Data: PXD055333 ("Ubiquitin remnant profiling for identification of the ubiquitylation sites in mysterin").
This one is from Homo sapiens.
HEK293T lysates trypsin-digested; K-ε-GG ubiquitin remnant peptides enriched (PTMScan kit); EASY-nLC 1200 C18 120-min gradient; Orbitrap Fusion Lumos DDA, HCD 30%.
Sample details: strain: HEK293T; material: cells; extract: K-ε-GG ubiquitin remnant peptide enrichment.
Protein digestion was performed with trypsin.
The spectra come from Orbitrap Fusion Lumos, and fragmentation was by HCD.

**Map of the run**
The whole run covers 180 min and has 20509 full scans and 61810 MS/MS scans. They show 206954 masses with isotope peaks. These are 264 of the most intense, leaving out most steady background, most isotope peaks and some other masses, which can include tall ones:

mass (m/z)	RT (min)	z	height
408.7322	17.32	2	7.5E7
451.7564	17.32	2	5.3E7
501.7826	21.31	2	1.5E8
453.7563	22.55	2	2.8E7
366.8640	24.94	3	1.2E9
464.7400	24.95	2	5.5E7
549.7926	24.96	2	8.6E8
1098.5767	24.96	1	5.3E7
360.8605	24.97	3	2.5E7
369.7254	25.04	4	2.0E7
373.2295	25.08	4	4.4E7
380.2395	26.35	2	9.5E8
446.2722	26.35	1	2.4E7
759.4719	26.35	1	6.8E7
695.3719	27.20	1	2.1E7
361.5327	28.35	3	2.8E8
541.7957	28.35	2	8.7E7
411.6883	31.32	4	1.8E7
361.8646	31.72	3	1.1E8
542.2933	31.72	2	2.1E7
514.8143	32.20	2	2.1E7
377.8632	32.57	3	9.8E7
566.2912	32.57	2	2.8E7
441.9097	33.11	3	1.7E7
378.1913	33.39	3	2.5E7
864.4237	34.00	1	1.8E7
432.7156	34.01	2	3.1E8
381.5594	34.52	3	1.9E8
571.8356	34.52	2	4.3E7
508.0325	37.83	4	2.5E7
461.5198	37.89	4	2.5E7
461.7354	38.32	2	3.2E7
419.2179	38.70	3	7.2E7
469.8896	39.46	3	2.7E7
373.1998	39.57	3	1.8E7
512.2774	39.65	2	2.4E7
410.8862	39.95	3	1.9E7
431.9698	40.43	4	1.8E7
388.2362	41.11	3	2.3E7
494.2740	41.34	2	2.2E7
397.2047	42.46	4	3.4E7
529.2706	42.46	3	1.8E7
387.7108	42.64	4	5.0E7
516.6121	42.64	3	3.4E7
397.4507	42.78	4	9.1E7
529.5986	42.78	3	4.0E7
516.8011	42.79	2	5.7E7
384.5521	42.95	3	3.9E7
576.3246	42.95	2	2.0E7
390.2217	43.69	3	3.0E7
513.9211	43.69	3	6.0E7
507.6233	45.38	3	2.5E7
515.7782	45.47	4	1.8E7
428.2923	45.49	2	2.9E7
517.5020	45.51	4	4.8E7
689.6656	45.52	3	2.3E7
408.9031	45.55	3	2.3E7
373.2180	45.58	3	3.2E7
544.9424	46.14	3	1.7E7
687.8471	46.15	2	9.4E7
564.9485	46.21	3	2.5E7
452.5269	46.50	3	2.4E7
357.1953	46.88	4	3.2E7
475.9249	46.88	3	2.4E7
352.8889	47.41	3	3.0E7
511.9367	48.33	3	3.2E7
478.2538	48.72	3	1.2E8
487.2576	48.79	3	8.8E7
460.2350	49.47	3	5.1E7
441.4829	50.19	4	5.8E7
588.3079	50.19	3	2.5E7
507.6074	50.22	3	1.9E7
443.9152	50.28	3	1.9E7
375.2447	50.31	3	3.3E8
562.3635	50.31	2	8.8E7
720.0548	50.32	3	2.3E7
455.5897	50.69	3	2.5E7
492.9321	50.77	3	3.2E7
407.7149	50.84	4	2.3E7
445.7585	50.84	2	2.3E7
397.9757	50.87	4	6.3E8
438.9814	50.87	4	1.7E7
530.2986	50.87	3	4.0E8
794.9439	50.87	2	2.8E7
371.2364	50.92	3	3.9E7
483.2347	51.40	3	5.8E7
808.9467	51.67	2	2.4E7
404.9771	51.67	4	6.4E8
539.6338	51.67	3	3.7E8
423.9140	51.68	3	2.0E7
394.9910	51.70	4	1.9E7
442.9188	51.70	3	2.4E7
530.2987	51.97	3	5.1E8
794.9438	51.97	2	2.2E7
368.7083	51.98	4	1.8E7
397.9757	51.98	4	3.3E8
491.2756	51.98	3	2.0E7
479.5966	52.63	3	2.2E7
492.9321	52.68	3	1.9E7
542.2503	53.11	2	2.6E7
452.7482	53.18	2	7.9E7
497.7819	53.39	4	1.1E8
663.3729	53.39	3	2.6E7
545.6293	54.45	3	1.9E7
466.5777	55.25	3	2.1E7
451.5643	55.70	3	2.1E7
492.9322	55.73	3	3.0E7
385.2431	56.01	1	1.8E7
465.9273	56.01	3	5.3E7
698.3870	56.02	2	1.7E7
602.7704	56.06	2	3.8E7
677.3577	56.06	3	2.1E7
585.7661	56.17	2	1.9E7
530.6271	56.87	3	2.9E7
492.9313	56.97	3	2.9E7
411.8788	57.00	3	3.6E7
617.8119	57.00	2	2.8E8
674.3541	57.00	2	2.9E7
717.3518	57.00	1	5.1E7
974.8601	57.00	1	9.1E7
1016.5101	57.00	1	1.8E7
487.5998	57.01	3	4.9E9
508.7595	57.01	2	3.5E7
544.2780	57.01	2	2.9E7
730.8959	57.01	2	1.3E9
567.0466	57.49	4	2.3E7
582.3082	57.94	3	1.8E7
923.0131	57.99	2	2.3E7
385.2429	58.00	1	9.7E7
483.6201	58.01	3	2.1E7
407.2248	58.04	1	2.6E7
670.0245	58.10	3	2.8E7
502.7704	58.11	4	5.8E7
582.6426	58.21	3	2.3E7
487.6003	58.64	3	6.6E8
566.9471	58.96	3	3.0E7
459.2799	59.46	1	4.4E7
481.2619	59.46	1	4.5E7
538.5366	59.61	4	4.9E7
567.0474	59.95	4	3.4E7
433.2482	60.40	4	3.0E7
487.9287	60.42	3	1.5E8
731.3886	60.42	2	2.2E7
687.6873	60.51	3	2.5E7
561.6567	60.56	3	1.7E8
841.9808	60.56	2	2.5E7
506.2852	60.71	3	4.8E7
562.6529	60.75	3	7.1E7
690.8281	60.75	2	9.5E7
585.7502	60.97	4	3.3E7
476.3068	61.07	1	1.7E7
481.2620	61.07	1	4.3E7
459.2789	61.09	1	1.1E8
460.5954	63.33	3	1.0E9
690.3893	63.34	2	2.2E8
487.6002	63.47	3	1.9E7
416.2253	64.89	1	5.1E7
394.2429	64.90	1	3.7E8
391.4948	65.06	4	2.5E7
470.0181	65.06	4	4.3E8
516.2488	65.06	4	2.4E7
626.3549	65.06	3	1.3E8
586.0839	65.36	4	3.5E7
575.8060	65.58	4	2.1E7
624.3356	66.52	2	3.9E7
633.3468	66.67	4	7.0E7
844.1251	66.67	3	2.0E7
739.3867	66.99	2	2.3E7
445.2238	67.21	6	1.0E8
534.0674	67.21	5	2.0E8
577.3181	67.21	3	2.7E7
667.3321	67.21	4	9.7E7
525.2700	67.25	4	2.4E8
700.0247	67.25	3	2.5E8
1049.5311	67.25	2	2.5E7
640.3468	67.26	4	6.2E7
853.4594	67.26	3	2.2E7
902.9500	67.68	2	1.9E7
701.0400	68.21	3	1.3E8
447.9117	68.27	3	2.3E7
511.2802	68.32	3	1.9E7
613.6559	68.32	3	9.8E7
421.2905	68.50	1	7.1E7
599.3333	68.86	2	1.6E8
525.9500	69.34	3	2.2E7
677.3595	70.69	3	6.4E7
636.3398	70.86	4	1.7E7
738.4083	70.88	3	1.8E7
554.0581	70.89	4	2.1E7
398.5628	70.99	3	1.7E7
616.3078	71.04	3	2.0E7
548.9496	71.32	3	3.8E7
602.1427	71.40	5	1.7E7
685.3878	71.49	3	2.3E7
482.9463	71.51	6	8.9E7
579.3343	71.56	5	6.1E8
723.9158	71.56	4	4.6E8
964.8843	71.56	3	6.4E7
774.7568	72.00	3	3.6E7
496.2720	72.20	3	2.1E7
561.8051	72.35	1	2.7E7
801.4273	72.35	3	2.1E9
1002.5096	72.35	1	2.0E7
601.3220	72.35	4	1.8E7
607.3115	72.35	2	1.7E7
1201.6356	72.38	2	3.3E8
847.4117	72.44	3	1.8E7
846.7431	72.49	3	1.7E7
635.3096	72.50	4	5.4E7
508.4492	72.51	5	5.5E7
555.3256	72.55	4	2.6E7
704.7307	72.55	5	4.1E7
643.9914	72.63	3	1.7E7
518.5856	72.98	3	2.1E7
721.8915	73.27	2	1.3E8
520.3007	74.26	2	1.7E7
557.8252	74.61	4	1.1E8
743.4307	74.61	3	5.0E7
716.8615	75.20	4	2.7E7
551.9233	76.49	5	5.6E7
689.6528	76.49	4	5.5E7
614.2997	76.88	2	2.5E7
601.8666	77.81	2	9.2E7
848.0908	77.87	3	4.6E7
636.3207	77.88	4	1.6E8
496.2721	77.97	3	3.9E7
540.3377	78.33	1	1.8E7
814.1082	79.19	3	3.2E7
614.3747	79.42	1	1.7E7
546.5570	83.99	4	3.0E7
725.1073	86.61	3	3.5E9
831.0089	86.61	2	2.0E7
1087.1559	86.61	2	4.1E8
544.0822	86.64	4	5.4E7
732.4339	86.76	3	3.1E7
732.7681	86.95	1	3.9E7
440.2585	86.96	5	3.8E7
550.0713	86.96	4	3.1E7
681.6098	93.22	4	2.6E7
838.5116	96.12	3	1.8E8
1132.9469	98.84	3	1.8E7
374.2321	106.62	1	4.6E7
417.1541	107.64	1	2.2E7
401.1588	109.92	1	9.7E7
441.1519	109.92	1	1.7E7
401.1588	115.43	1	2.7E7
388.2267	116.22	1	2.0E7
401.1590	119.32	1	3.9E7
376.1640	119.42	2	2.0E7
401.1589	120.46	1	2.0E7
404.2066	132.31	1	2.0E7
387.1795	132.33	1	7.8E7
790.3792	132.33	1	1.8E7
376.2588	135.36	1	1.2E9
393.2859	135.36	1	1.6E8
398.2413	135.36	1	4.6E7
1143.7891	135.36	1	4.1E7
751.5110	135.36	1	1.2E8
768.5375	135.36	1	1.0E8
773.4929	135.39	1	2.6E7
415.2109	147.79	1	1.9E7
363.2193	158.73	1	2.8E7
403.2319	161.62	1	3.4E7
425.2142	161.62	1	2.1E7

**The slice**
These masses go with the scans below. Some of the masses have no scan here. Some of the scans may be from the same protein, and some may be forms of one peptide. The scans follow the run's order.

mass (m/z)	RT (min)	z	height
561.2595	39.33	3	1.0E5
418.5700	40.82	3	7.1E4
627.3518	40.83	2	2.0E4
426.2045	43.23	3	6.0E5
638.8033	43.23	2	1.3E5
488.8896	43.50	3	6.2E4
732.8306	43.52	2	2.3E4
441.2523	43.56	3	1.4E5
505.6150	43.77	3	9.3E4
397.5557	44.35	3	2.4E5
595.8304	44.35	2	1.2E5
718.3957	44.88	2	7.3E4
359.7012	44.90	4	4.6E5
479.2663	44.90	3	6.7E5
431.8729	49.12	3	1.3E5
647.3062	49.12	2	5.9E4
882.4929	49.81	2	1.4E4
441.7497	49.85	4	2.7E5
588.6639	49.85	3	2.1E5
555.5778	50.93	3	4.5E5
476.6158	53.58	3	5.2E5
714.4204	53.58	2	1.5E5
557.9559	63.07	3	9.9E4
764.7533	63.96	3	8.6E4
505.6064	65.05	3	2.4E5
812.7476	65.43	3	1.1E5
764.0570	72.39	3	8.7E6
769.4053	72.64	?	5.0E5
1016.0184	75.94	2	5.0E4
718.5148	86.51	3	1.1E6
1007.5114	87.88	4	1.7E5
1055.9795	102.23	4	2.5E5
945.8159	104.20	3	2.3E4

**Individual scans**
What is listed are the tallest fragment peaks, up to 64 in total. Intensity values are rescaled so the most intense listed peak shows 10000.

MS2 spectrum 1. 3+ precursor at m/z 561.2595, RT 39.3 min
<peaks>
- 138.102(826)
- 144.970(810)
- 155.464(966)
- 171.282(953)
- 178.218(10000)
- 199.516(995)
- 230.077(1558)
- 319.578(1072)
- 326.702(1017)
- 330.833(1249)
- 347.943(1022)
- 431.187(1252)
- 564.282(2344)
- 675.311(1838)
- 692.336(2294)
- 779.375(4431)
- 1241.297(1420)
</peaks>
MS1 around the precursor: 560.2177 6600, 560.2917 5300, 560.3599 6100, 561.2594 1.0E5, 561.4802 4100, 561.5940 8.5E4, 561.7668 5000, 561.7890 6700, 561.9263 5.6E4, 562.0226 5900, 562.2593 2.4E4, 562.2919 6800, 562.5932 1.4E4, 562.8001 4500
Peptide: GGDMSK(gg)NVSQSQMAK (90%)
From: Signal recognition particle subunit SRP54 (SRP54, P61011)
Peaks accounted for: 564.282 y5, 692.336 y6, 779.375 y7, 230.077 b3, 675.311 y6-NH3, 431.187 SQSQ internal

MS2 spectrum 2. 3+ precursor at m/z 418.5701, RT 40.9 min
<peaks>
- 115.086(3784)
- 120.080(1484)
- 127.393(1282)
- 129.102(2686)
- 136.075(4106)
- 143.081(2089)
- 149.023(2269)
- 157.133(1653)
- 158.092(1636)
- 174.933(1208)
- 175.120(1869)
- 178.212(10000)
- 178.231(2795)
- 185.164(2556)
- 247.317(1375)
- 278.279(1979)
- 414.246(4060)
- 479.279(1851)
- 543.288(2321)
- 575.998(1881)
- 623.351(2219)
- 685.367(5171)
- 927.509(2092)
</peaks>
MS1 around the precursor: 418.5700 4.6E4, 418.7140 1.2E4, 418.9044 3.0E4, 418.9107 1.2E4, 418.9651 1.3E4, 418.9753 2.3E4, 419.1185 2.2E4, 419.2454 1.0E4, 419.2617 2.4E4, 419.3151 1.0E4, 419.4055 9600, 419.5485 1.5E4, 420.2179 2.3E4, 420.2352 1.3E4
Peptide: AAALK(gg)AAEAAPR (99%)
From: Protein shisa-8 (SHISA8, B8ZZ34)
Peaks accounted for: 175.120 y1, 414.246 y4, 543.288 y5, 685.367 y7, 927.509 y8, 143.081 b2, 158.092 y1-NH3, 623.351 b6-NH3, 115.086 a2

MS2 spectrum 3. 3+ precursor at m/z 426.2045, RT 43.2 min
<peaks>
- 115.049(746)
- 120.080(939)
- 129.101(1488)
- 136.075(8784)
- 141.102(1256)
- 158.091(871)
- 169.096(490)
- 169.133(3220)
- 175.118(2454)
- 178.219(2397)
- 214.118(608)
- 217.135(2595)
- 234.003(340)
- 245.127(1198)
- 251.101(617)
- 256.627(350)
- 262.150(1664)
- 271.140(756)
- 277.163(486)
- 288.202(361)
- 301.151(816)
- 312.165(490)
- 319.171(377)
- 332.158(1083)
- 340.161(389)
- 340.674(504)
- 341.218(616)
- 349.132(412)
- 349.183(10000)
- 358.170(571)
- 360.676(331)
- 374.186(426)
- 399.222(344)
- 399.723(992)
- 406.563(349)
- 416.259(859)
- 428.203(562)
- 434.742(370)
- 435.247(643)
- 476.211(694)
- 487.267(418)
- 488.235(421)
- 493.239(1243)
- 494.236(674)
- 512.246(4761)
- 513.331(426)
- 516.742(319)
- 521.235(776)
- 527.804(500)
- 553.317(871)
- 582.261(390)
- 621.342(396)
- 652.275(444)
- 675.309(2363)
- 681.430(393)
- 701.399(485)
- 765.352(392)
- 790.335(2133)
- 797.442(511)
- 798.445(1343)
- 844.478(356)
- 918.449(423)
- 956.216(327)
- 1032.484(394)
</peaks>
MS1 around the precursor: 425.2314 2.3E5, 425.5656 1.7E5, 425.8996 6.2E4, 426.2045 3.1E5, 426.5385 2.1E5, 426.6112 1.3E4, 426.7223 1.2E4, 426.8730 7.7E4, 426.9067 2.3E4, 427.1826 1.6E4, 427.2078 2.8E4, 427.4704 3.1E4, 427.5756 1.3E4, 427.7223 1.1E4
Peptide: LMK(gg)DYYSSR (99%)
From: Protein CMSS1 (CMSS1, Q9BQ75)
Peaks accounted for: 175.118 y1, 262.150 y2, 349.183 y3, 512.246 y4, 256.627 y4 2+, 675.309 y5, 790.335 y6, 1032.484 y7, 516.742 y7 2+, 582.261 y8 2+, 487.267 b3, 765.352 b5, 158.091 y1-NH3, 332.158 y3-NH3, 494.236 y4-H2O, 217.135 a2, 251.101 YS internal, 358.170 K(gg)D internal, 374.186 MK(gg) internal, 521.235 K(gg)DY internal, 652.275 MK(gg)DY internal, 136.075 immonium Y

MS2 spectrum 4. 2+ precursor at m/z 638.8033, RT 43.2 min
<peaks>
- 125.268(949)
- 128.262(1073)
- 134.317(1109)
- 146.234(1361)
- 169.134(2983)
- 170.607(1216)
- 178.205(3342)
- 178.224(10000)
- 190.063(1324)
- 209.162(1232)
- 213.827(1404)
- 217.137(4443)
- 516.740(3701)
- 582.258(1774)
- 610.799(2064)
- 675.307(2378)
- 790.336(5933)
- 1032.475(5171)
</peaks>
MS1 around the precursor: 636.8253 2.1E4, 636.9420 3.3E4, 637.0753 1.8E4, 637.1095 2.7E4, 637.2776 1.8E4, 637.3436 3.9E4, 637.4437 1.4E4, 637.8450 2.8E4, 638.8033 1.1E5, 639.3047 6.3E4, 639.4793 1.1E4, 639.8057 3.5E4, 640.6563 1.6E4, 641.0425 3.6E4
The same neutral mass as scan 3, in a different charge state and at about the same time. Shared peaks include scan 3's y5, y6, y7, y7 2+ and y8 2+.
Peptide: LMK(gg)DYYSSR (99%)
From: Protein CMSS1 (CMSS1, Q9BQ75)
Peaks accounted for: 675.307 y5, 790.336 y6, 1032.475 y7, 516.740 y7 2+, 582.258 y8 2+, 217.137 a2

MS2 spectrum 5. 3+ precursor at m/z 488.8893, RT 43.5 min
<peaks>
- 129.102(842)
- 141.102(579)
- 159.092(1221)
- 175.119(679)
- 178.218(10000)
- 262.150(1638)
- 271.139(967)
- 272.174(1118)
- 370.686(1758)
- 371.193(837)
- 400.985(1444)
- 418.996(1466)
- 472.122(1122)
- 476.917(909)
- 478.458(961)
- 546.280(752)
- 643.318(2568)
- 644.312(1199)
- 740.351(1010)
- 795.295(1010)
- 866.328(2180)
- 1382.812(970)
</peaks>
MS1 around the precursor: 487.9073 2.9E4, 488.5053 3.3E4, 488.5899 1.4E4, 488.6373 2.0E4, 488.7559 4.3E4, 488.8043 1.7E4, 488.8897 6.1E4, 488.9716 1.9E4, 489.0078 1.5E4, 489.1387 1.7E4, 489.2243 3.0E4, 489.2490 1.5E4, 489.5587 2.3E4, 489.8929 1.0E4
Peptide: WLGK(gg)AEEC(cam)DSR (90%)
From: Serine incorporator 2 (SERINC2, Q96SA4)
Peaks accounted for: 175.119 y1, 262.150 y2, 795.295 y6, 866.328 y7, 272.174 a2, 159.092 immonium W

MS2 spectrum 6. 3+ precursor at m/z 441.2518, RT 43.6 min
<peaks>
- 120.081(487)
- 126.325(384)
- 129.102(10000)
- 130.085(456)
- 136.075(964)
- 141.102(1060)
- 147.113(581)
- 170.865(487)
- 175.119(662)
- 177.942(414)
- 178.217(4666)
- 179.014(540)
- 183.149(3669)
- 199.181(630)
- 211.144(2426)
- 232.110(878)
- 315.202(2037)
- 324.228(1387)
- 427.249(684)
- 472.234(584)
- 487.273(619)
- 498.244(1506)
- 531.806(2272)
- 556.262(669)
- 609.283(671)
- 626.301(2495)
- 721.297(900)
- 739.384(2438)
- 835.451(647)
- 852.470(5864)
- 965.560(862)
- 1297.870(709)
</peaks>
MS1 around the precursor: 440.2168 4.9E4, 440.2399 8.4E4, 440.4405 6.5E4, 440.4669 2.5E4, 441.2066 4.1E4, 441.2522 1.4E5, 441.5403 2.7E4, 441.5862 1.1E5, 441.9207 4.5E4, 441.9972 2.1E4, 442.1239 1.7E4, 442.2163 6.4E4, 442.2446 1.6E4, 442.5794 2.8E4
Peptide: MKPILLQGHER (99%)
From: Eukaryotic translation initiation factor 3 subunit I (EIF3I, Q13347)
Peaks accounted for: 175.119 y1, 498.244 y4, 626.301 y5, 739.384 y6, 852.470 y7, 965.560 y8, 531.806 y9 2+, 324.228 PIL internal

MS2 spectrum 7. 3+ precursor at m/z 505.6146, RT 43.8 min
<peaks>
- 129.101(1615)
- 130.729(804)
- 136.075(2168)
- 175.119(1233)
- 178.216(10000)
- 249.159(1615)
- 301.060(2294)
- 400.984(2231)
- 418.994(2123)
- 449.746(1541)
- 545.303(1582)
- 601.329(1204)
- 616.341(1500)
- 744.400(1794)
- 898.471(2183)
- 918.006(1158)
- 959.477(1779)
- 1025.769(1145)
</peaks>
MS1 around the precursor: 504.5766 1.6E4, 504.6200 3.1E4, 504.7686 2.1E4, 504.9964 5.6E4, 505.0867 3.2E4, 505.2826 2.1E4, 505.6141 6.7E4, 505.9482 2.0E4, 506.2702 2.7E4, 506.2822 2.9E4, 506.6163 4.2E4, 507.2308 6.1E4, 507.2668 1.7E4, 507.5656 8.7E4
Peptide: LTVK(gg)SQQALQER (99%)
From: Sperm-associated antigen 5 (SPAG5, Q96R06)
Peaks accounted for: 175.119 y1, 545.303 y4, 616.341 y5, 744.400 y6

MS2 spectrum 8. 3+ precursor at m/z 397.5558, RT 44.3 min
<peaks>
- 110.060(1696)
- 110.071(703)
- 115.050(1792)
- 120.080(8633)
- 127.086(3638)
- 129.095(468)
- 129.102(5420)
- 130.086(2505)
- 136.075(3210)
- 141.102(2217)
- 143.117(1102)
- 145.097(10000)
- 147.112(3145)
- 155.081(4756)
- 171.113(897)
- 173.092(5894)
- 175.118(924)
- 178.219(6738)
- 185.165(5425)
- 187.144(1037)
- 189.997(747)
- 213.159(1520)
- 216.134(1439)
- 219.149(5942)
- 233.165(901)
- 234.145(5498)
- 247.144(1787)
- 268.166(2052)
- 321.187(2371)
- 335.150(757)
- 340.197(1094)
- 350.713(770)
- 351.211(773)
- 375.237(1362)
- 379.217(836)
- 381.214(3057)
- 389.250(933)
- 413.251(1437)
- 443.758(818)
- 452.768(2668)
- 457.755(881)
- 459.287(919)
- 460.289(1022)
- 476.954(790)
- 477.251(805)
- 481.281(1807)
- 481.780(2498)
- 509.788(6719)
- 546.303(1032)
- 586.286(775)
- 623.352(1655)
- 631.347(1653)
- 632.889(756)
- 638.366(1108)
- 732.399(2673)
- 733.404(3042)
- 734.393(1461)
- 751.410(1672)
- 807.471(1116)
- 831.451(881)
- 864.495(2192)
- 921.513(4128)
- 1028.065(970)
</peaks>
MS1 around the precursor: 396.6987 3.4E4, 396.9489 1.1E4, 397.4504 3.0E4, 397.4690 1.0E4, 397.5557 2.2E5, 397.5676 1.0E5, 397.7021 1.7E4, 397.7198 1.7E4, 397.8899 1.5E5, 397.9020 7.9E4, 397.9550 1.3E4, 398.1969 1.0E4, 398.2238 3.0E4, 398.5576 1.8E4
Peptide: ATPGLQK(gg)FSK (99%)
From: Nuclear pore complex protein Nup107 (NUP107, P57740)
Peaks accounted for: 147.112 y1, 234.145 y2, 381.214 y3, 623.352 y4, 751.410 y5, 864.495 y6, 921.513 y7, 509.788 y8 2+, 340.197 y8 3+, 173.092 b2, 129.102 y1-H2O, 130.086 y1-NH3, 216.134 y2-H2O, 733.404 y5-H2O, 155.081 b2-H2O, 145.097 a2, 143.117 GL-CO internal, 171.113 GL internal, 268.166 PGL internal, 638.366 PGLQK(gg) internal, 120.080 immonium F

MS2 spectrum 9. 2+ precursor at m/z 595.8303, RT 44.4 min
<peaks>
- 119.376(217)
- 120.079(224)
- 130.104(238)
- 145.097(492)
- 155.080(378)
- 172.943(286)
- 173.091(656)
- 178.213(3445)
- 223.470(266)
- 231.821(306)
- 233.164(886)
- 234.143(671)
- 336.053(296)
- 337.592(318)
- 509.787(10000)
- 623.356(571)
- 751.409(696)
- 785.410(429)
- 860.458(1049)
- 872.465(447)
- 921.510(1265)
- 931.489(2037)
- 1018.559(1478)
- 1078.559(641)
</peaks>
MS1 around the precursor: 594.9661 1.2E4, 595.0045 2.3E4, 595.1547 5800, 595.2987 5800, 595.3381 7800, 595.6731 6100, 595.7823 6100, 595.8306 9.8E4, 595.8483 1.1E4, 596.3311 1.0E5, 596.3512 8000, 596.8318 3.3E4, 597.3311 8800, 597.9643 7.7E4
Same neutral mass as scan 8, at another charge and at about the same time. Recurring here: that scan's b2, y2, y4, y5, y7 and y8 2+.
Peptide: ATPGLQK(gg)FSK (95%)
From: Nuclear pore complex protein Nup107 (NUP107, P57740)
Peaks accounted for: 234.143 y2, 623.356 y4, 751.409 y5, 921.510 y7, 1018.559 y8, 509.787 y8 2+, 173.091 b2, 155.080 b2-H2O, 145.097 a2, 120.079 immonium F

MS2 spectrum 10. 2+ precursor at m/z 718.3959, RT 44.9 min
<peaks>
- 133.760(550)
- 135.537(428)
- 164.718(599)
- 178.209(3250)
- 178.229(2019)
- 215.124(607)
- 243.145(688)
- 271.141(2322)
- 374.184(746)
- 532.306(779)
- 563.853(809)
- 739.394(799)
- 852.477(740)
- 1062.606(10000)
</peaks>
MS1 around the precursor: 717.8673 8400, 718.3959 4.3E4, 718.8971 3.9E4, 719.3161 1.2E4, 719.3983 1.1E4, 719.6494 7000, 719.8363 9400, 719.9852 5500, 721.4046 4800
Peptide: MK(gg)PILLQGHER (90%)
From: Eukaryotic translation initiation factor 3 subunit I (EIF3I, Q13347)
Peaks accounted for: 739.394 y6, 852.477 y7, 1062.606 y9, 374.184 b2

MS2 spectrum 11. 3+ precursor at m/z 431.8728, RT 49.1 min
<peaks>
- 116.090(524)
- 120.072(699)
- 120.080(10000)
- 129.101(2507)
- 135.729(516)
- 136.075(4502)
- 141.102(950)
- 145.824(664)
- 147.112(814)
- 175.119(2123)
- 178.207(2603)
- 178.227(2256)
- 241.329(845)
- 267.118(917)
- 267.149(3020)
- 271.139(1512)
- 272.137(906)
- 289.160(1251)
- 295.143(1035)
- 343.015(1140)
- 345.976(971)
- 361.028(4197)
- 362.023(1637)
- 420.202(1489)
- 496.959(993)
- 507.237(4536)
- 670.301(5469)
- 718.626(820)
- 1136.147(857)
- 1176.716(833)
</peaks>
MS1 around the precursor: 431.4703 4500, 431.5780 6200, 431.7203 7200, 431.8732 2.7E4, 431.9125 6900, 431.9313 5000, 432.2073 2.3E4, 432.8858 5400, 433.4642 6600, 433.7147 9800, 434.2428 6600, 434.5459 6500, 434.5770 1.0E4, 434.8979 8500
Peptide: FFSK(gg)YSMNR (99%)
From: Glutamine-dependent NAD(+) synthetase (NADSYN1, Q6IA69)
Peaks accounted for: 175.119 y1, 289.160 y2, 420.202 y3, 507.237 y4, 670.301 y5, 295.143 b2, 272.137 y2-NH3, 267.149 a2, 120.080 immonium F, 136.075 immonium Y

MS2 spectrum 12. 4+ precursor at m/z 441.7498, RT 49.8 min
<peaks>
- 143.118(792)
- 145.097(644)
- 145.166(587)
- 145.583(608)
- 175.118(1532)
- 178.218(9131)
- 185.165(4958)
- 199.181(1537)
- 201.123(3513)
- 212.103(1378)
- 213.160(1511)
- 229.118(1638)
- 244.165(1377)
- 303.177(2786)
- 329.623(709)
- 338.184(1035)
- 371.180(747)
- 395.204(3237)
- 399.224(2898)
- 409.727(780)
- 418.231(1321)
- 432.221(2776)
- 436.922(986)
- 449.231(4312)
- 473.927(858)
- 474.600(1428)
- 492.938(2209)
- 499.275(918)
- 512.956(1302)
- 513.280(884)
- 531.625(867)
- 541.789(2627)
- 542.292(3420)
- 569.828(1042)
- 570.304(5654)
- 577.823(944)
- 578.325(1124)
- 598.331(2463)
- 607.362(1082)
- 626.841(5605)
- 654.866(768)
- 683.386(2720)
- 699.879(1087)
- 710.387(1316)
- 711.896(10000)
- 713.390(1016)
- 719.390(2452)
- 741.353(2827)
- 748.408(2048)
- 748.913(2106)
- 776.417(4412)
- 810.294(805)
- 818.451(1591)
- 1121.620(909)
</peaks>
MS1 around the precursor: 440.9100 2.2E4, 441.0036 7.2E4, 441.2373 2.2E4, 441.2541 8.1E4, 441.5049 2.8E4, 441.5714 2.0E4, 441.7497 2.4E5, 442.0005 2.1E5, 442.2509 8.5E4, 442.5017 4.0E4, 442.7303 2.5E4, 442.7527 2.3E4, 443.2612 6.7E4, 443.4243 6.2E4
Peptide: IVEGILK(gg)RPPDEQR (99%)
From: Elongin-B (ELOB, Q15370)
Peaks accounted for: 175.118 y1, 303.177 y2, 432.221 y3, 741.353 y6, 371.180 y6 2+, 449.231 y7 2+, 570.304 y8 2+, 626.841 y9 2+, 418.231 y9 3+, 683.386 y10 2+, 711.896 y11 2+, 776.417 y12 2+, 213.160 b2, 399.224 b4, 185.165 a2, 201.123 VE-CO internal, 229.118 VE internal

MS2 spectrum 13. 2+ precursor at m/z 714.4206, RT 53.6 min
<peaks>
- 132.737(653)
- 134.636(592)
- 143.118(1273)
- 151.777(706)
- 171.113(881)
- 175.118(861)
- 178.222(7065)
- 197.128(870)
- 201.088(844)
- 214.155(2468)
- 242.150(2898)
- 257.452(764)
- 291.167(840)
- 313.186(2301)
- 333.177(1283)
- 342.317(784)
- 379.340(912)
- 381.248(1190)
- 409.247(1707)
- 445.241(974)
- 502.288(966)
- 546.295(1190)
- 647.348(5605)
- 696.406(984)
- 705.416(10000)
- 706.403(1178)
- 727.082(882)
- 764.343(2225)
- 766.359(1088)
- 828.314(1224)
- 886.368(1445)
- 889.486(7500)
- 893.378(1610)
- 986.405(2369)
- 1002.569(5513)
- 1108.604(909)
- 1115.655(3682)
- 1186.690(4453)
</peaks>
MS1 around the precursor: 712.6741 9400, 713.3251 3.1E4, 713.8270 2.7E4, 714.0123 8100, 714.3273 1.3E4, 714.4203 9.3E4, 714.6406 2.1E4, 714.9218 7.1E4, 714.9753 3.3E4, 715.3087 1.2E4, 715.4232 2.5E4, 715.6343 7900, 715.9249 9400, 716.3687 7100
Peptide: QLALLK(gg)TNSAVR (99%)
From: Eukaryotic translation initiation factor 3 subunit I (EIF3I, Q13347)
Peaks accounted for: 175.118 y1, 546.295 y5, 647.348 y6, 889.486 y7, 445.241 y7 2+, 1002.569 y8, 1115.655 y9, 1186.690 y10, 242.150 b2, 313.186 b3, 409.247 b4-NH3, 214.155 a2, 705.416 p-H2O 2+, 143.118 AV-CO internal, 171.113 AV internal

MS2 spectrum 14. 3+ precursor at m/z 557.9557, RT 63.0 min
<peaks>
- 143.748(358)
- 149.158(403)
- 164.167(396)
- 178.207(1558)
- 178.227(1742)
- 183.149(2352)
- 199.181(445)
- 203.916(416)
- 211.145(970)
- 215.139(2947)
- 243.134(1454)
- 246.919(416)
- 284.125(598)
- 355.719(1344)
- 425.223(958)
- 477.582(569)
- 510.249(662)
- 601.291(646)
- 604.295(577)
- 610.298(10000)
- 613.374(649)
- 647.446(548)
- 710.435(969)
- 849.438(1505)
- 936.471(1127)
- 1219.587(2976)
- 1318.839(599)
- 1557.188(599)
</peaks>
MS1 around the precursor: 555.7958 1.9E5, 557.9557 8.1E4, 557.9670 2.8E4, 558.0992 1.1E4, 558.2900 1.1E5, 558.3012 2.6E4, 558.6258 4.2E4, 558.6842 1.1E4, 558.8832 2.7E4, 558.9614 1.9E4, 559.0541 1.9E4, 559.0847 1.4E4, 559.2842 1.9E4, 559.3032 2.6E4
Peptide: IEPIPGESPK(gg)MFGR (90%)
From: Eukaryotic translation initiation factor 5B (EIF5B, O60841)
Peaks accounted for: 510.249 y4, 849.438 y6, 425.223 y6 2+, 936.471 y7, 1219.587 y10, 610.298 y10 2+, 243.134 b2, 601.291 y10-H2O 2+, 215.139 a2, 183.149 PI-CO internal, 211.145 PI internal, 284.125 PGE internal

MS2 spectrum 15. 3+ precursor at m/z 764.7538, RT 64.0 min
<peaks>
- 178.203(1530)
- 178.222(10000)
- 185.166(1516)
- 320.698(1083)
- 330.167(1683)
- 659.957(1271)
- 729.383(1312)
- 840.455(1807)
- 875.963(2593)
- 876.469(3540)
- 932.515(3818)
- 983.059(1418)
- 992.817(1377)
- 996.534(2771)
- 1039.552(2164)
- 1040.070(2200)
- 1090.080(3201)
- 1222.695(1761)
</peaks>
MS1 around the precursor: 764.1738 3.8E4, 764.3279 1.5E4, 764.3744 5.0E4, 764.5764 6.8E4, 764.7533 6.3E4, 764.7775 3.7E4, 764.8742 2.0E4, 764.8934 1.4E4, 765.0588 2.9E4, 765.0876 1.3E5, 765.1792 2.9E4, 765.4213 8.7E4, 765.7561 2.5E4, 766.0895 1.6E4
Peptide: ITDVLAK(gg)SEPKPGLPEDLQK (75%) / ITDVLAKSEPK(gg)PGLPEDLQK (15%)
From: Protein CMSS1 (CMSS1, Q9BQ75)
Fragments explained for the first candidate: 729.383 y6, 996.534 y9, 840.455 y14 2+, 875.963 y15 2+, 932.515 y16 2+, 1039.552 y18 2+, 1090.080 y19 2+, 330.167 b3, 876.469 y15 2+ iso1

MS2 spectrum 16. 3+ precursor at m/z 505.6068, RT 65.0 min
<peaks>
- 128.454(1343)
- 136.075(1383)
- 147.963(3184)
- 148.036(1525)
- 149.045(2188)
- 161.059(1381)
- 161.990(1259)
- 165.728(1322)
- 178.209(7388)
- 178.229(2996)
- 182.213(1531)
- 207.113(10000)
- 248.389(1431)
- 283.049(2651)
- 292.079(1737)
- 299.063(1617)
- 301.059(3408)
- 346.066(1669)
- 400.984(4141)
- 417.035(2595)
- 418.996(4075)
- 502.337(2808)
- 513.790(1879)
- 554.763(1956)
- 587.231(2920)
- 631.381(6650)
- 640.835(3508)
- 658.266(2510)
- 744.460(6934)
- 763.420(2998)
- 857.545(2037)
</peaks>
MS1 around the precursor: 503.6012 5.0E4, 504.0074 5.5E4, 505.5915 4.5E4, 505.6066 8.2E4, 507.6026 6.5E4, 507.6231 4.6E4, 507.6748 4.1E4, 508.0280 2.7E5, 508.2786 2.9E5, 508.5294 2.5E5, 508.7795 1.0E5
Peptide: LDDNEALIEK(gg)LK (75%) / LDDNEALIEKLK(gg) (15%)
From: Signal recognition particle subunit SRP54 (SRP54, P61011)
Fragments explained for the first candidate: 502.337 y3, 631.381 y4, 744.460 y5, 857.545 y6, 587.231 b5, 658.266 b6

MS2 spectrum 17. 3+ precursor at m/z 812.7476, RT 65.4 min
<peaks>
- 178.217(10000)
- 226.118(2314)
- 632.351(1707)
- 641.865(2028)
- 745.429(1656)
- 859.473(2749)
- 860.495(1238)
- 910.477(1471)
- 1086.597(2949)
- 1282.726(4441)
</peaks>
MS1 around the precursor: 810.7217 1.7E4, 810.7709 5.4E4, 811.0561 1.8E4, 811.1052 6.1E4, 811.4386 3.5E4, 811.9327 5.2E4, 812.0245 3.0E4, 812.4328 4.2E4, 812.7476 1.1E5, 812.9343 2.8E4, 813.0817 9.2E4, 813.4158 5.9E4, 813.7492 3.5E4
Peptide: TGAPQYGSYGTAPVNLNIK(gg)TGGR (60%)
From: Pre-mRNA 3'-end-processing factor FIP1 (FIP1L1, Q6UN15), if the peptide is right
Peaks accounted for: 632.351 y5, 745.429 y6, 859.473 y7, 1086.597 y9, 1282.726 y11, 641.865 y11 2+, 226.118 PQ internal

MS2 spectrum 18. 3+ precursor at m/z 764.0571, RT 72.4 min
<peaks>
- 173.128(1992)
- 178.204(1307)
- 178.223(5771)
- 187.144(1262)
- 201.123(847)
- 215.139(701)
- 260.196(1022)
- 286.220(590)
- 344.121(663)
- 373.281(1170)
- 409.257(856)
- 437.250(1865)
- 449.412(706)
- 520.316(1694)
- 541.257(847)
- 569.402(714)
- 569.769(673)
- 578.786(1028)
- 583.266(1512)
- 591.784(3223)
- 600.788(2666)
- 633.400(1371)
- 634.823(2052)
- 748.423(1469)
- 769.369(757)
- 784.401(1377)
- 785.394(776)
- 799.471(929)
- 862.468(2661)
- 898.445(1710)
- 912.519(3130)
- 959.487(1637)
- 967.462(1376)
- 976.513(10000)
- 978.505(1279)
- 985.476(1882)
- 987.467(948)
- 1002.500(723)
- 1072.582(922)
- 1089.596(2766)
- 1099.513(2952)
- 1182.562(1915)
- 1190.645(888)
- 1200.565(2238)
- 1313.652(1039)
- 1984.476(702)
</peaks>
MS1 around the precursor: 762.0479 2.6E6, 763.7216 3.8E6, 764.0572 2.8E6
Peptide: no confident match

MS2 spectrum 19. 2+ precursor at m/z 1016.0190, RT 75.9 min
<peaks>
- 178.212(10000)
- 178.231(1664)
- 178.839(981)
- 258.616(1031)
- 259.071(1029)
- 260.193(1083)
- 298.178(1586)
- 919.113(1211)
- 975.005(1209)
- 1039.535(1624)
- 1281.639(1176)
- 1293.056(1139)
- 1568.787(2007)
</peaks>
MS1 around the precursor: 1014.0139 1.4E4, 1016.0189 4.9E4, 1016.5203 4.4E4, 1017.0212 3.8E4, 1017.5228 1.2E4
Peptide: TTIFTDAK(gg)ESSTVFELK (60%)
From: Elongin-B (ELOB, Q15370), if the peptide is right
Peaks accounted for: 260.193 y2, 1039.535 y9, 1568.787 y13, 298.178 b3-H2O

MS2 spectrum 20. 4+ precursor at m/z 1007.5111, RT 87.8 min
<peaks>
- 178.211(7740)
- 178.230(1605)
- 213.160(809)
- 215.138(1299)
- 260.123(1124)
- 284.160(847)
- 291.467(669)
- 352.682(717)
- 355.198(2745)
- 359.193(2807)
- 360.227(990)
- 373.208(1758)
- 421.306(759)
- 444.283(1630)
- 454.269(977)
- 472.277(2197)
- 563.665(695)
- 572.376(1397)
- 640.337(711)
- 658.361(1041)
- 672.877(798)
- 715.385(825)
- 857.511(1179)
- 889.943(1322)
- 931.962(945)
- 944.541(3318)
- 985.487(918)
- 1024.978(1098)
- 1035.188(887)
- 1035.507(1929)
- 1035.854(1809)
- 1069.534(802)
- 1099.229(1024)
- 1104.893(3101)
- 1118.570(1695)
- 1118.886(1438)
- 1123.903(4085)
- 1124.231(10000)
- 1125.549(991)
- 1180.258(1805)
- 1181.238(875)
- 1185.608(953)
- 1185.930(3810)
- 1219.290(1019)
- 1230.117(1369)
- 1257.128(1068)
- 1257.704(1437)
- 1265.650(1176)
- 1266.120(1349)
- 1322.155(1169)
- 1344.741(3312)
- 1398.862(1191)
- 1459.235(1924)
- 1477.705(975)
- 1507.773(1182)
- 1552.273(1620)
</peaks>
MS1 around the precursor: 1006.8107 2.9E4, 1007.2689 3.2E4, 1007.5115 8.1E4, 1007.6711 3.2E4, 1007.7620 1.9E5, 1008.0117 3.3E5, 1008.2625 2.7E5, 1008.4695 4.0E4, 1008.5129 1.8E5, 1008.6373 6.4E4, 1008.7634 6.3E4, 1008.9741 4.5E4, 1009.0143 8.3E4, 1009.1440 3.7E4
Peptide: ITSAVWGPLGEC(cam)IIAGHESGELNQYSAK(gg)SGEVLVNVK (90%)
From: Eukaryotic translation initiation factor 3 subunit I (EIF3I, Q13347)
Peaks accounted for: 360.227 y3, 572.376 y5, 857.511 y8, 944.541 y9, 1257.704 y11, 1344.741 y12, 672.877 y12 2+, 1230.117 y22 2+, 1265.650 y23 2+, 1322.155 y24 2+, 1104.893 y30 3+, 1123.903 y31 3+, 1185.930 y32 3+, 215.138 b2, 373.208 b4, 472.277 b5, 658.361 b6, 715.385 b7, 1257.128 y23-NH3 2+, 284.160 b3-H2O, 355.198 b4-H2O, 454.269 b5-H2O, 640.337 b6-H2O, 444.283 a5, 213.160 VL internal, 260.123 TSA internal, 359.193 TSAV internal, 1124.231 y31 3+ iso1

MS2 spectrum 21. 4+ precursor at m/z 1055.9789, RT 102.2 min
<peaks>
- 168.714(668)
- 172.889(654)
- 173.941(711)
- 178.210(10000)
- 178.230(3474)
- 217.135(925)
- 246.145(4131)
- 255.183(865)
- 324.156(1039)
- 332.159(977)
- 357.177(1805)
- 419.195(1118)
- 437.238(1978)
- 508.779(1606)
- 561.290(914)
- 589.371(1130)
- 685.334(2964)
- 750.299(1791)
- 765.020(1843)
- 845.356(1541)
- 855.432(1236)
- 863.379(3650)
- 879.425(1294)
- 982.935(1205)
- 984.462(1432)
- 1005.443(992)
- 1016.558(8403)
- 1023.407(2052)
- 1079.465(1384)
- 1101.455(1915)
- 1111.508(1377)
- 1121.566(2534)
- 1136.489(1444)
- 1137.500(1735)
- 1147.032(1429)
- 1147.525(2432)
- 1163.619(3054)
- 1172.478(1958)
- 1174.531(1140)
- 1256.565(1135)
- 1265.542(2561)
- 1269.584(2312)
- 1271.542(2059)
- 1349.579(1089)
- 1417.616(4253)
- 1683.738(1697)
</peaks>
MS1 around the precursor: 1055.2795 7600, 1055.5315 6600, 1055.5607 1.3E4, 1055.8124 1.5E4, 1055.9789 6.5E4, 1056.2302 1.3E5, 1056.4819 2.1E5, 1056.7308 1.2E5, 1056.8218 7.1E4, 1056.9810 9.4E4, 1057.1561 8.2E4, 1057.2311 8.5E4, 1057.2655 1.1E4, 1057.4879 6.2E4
Peptide: ADDTFEALC(cam)IEPFSSPPELPDVMK(gg)PQDSGSSANEQAVQ (60%)
From: Elongin-B (ELOB, Q15370), if the peptide is right
Peaks accounted for: 246.145 y2, 1417.616 y14, 1269.584 y23 2+, 750.299 b7, 863.379 b8, 1023.407 b9, 1136.489 b10, 1265.542 b11, 1683.738 b15, 845.356 b8-H2O, 324.156 PPE internal, 332.159 PFS internal, 419.195 PFSS internal, 437.238 PPEL internal, 685.334 PDVMK(gg) internal, 1137.500 b10 iso1

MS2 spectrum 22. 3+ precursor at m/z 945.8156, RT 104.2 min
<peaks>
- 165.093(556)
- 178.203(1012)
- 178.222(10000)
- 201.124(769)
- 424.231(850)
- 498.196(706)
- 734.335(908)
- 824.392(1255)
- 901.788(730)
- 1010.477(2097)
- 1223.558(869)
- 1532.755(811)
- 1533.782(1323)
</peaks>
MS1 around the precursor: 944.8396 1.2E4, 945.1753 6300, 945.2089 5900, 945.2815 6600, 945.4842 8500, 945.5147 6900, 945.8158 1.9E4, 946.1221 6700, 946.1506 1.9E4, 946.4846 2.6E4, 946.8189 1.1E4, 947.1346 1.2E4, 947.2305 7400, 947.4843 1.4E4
Peptide: EGDLLFTVAK(gg)DPIVNVWYSVNGER (60%)
From: Eukaryotic translation initiation factor 3 subunit I (EIF3I, Q13347), if the peptide is right
Peaks accounted for: 824.392 y7, 1010.477 y8, 1223.558 y10, 1532.755 y13

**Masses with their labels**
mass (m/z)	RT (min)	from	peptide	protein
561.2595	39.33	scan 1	GGDMSK(gg)NVSQSQMAK	SRP54
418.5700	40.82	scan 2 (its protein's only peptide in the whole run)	AAALK(gg)AAEAAPR	SHISA8 (rests on one peptide)
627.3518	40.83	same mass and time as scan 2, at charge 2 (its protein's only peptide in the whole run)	AAALK(gg)AAEAAPR	SHISA8 (rests on one peptide)
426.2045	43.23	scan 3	LMK(gg)DYYSSR	CMSS1
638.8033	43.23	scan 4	LMK(gg)DYYSSR	CMSS1
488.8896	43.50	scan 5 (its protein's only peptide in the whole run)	WLGK(gg)AEEC(cam)DSR	SERINC2 (rests on one peptide)
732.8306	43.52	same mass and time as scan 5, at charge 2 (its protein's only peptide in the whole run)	WLGK(gg)AEEC(cam)DSR	SERINC2 (rests on one peptide)
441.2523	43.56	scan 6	MKPILLQGHER	EIF3I
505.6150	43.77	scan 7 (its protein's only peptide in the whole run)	LTVK(gg)SQQALQER	SPAG5 (rests on one peptide)
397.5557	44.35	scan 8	ATPGLQK(gg)FSK	NUP107
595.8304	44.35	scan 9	ATPGLQK(gg)FSK	NUP107
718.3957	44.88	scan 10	MK(gg)PILLQGHER	EIF3I
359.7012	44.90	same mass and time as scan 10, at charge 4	MK(gg)PILLQGHER	EIF3I
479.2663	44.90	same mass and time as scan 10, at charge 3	MK(gg)PILLQGHER	EIF3I
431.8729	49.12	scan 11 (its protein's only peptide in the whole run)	FFSK(gg)YSMNR	NADSYN1 (rests on one peptide)
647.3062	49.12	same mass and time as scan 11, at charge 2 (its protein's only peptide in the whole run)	FFSK(gg)YSMNR	NADSYN1 (rests on one peptide)
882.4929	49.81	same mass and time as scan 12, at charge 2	IVEGILK(gg)RPPDEQR	ELOB
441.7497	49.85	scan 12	IVEGILK(gg)RPPDEQR	ELOB
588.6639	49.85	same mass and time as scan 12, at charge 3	IVEGILK(gg)RPPDEQR	ELOB
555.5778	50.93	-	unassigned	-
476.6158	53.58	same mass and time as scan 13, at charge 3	QLALLK(gg)TNSAVR	EIF3I
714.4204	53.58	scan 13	QLALLK(gg)TNSAVR	EIF3I
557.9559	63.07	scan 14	IEPIPGESPK(gg)MFGR	EIF5B
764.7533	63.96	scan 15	ITDVLAK(gg)SEPKPGLPEDLQK (site uncertain)	CMSS1
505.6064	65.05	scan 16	LDDNEALIEK(gg)LK (site uncertain)	SRP54
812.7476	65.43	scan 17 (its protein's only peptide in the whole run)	TGAPQYGSYGTAPVNLNIK(gg)TGGR (uncertain)	FIP1L1, if the peptide is right (rests on one peptide)
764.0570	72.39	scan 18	unassigned	-
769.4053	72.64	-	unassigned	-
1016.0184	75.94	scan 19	TTIFTDAK(gg)ESSTVFELK (uncertain)	ELOB, if the peptide is right
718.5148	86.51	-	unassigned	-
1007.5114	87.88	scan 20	ITSAVWGPLGEC(cam)IIAGHESGELNQYSAK(gg)SGEVLVNVK	EIF3I
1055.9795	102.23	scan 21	ADDTFEALC(cam)IEPFSSPPELPDVMK(gg)PQDSGSSANEQAVQ (uncertain)	ELOB, if the peptide is right
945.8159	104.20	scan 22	EGDLLFTVAK(gg)DPIVNVWYSVNGER (uncertain)	EIF3I, if the peptide is right

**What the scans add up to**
- Scans 1 and 16: 2 peptides of Signal recognition particle subunit SRP54 (SRP54, P61011). These scans cover residues 312-323 and 443-457 of its 504 residues.
- Scans 3, 4 and 15: 2 peptides of Protein CMSS1 (CMSS1, Q9BQ75). These scans cover residues 78-106 of its 279 residues.
- Scans 6, 10, 13 and 20: 3 peptides of Eukaryotic translation initiation factor 3 subunit I (EIF3I, Q13347). These scans cover residues 1-11, 86-97 and 149-185 of its 325 residues. Scan 22 may belong here too.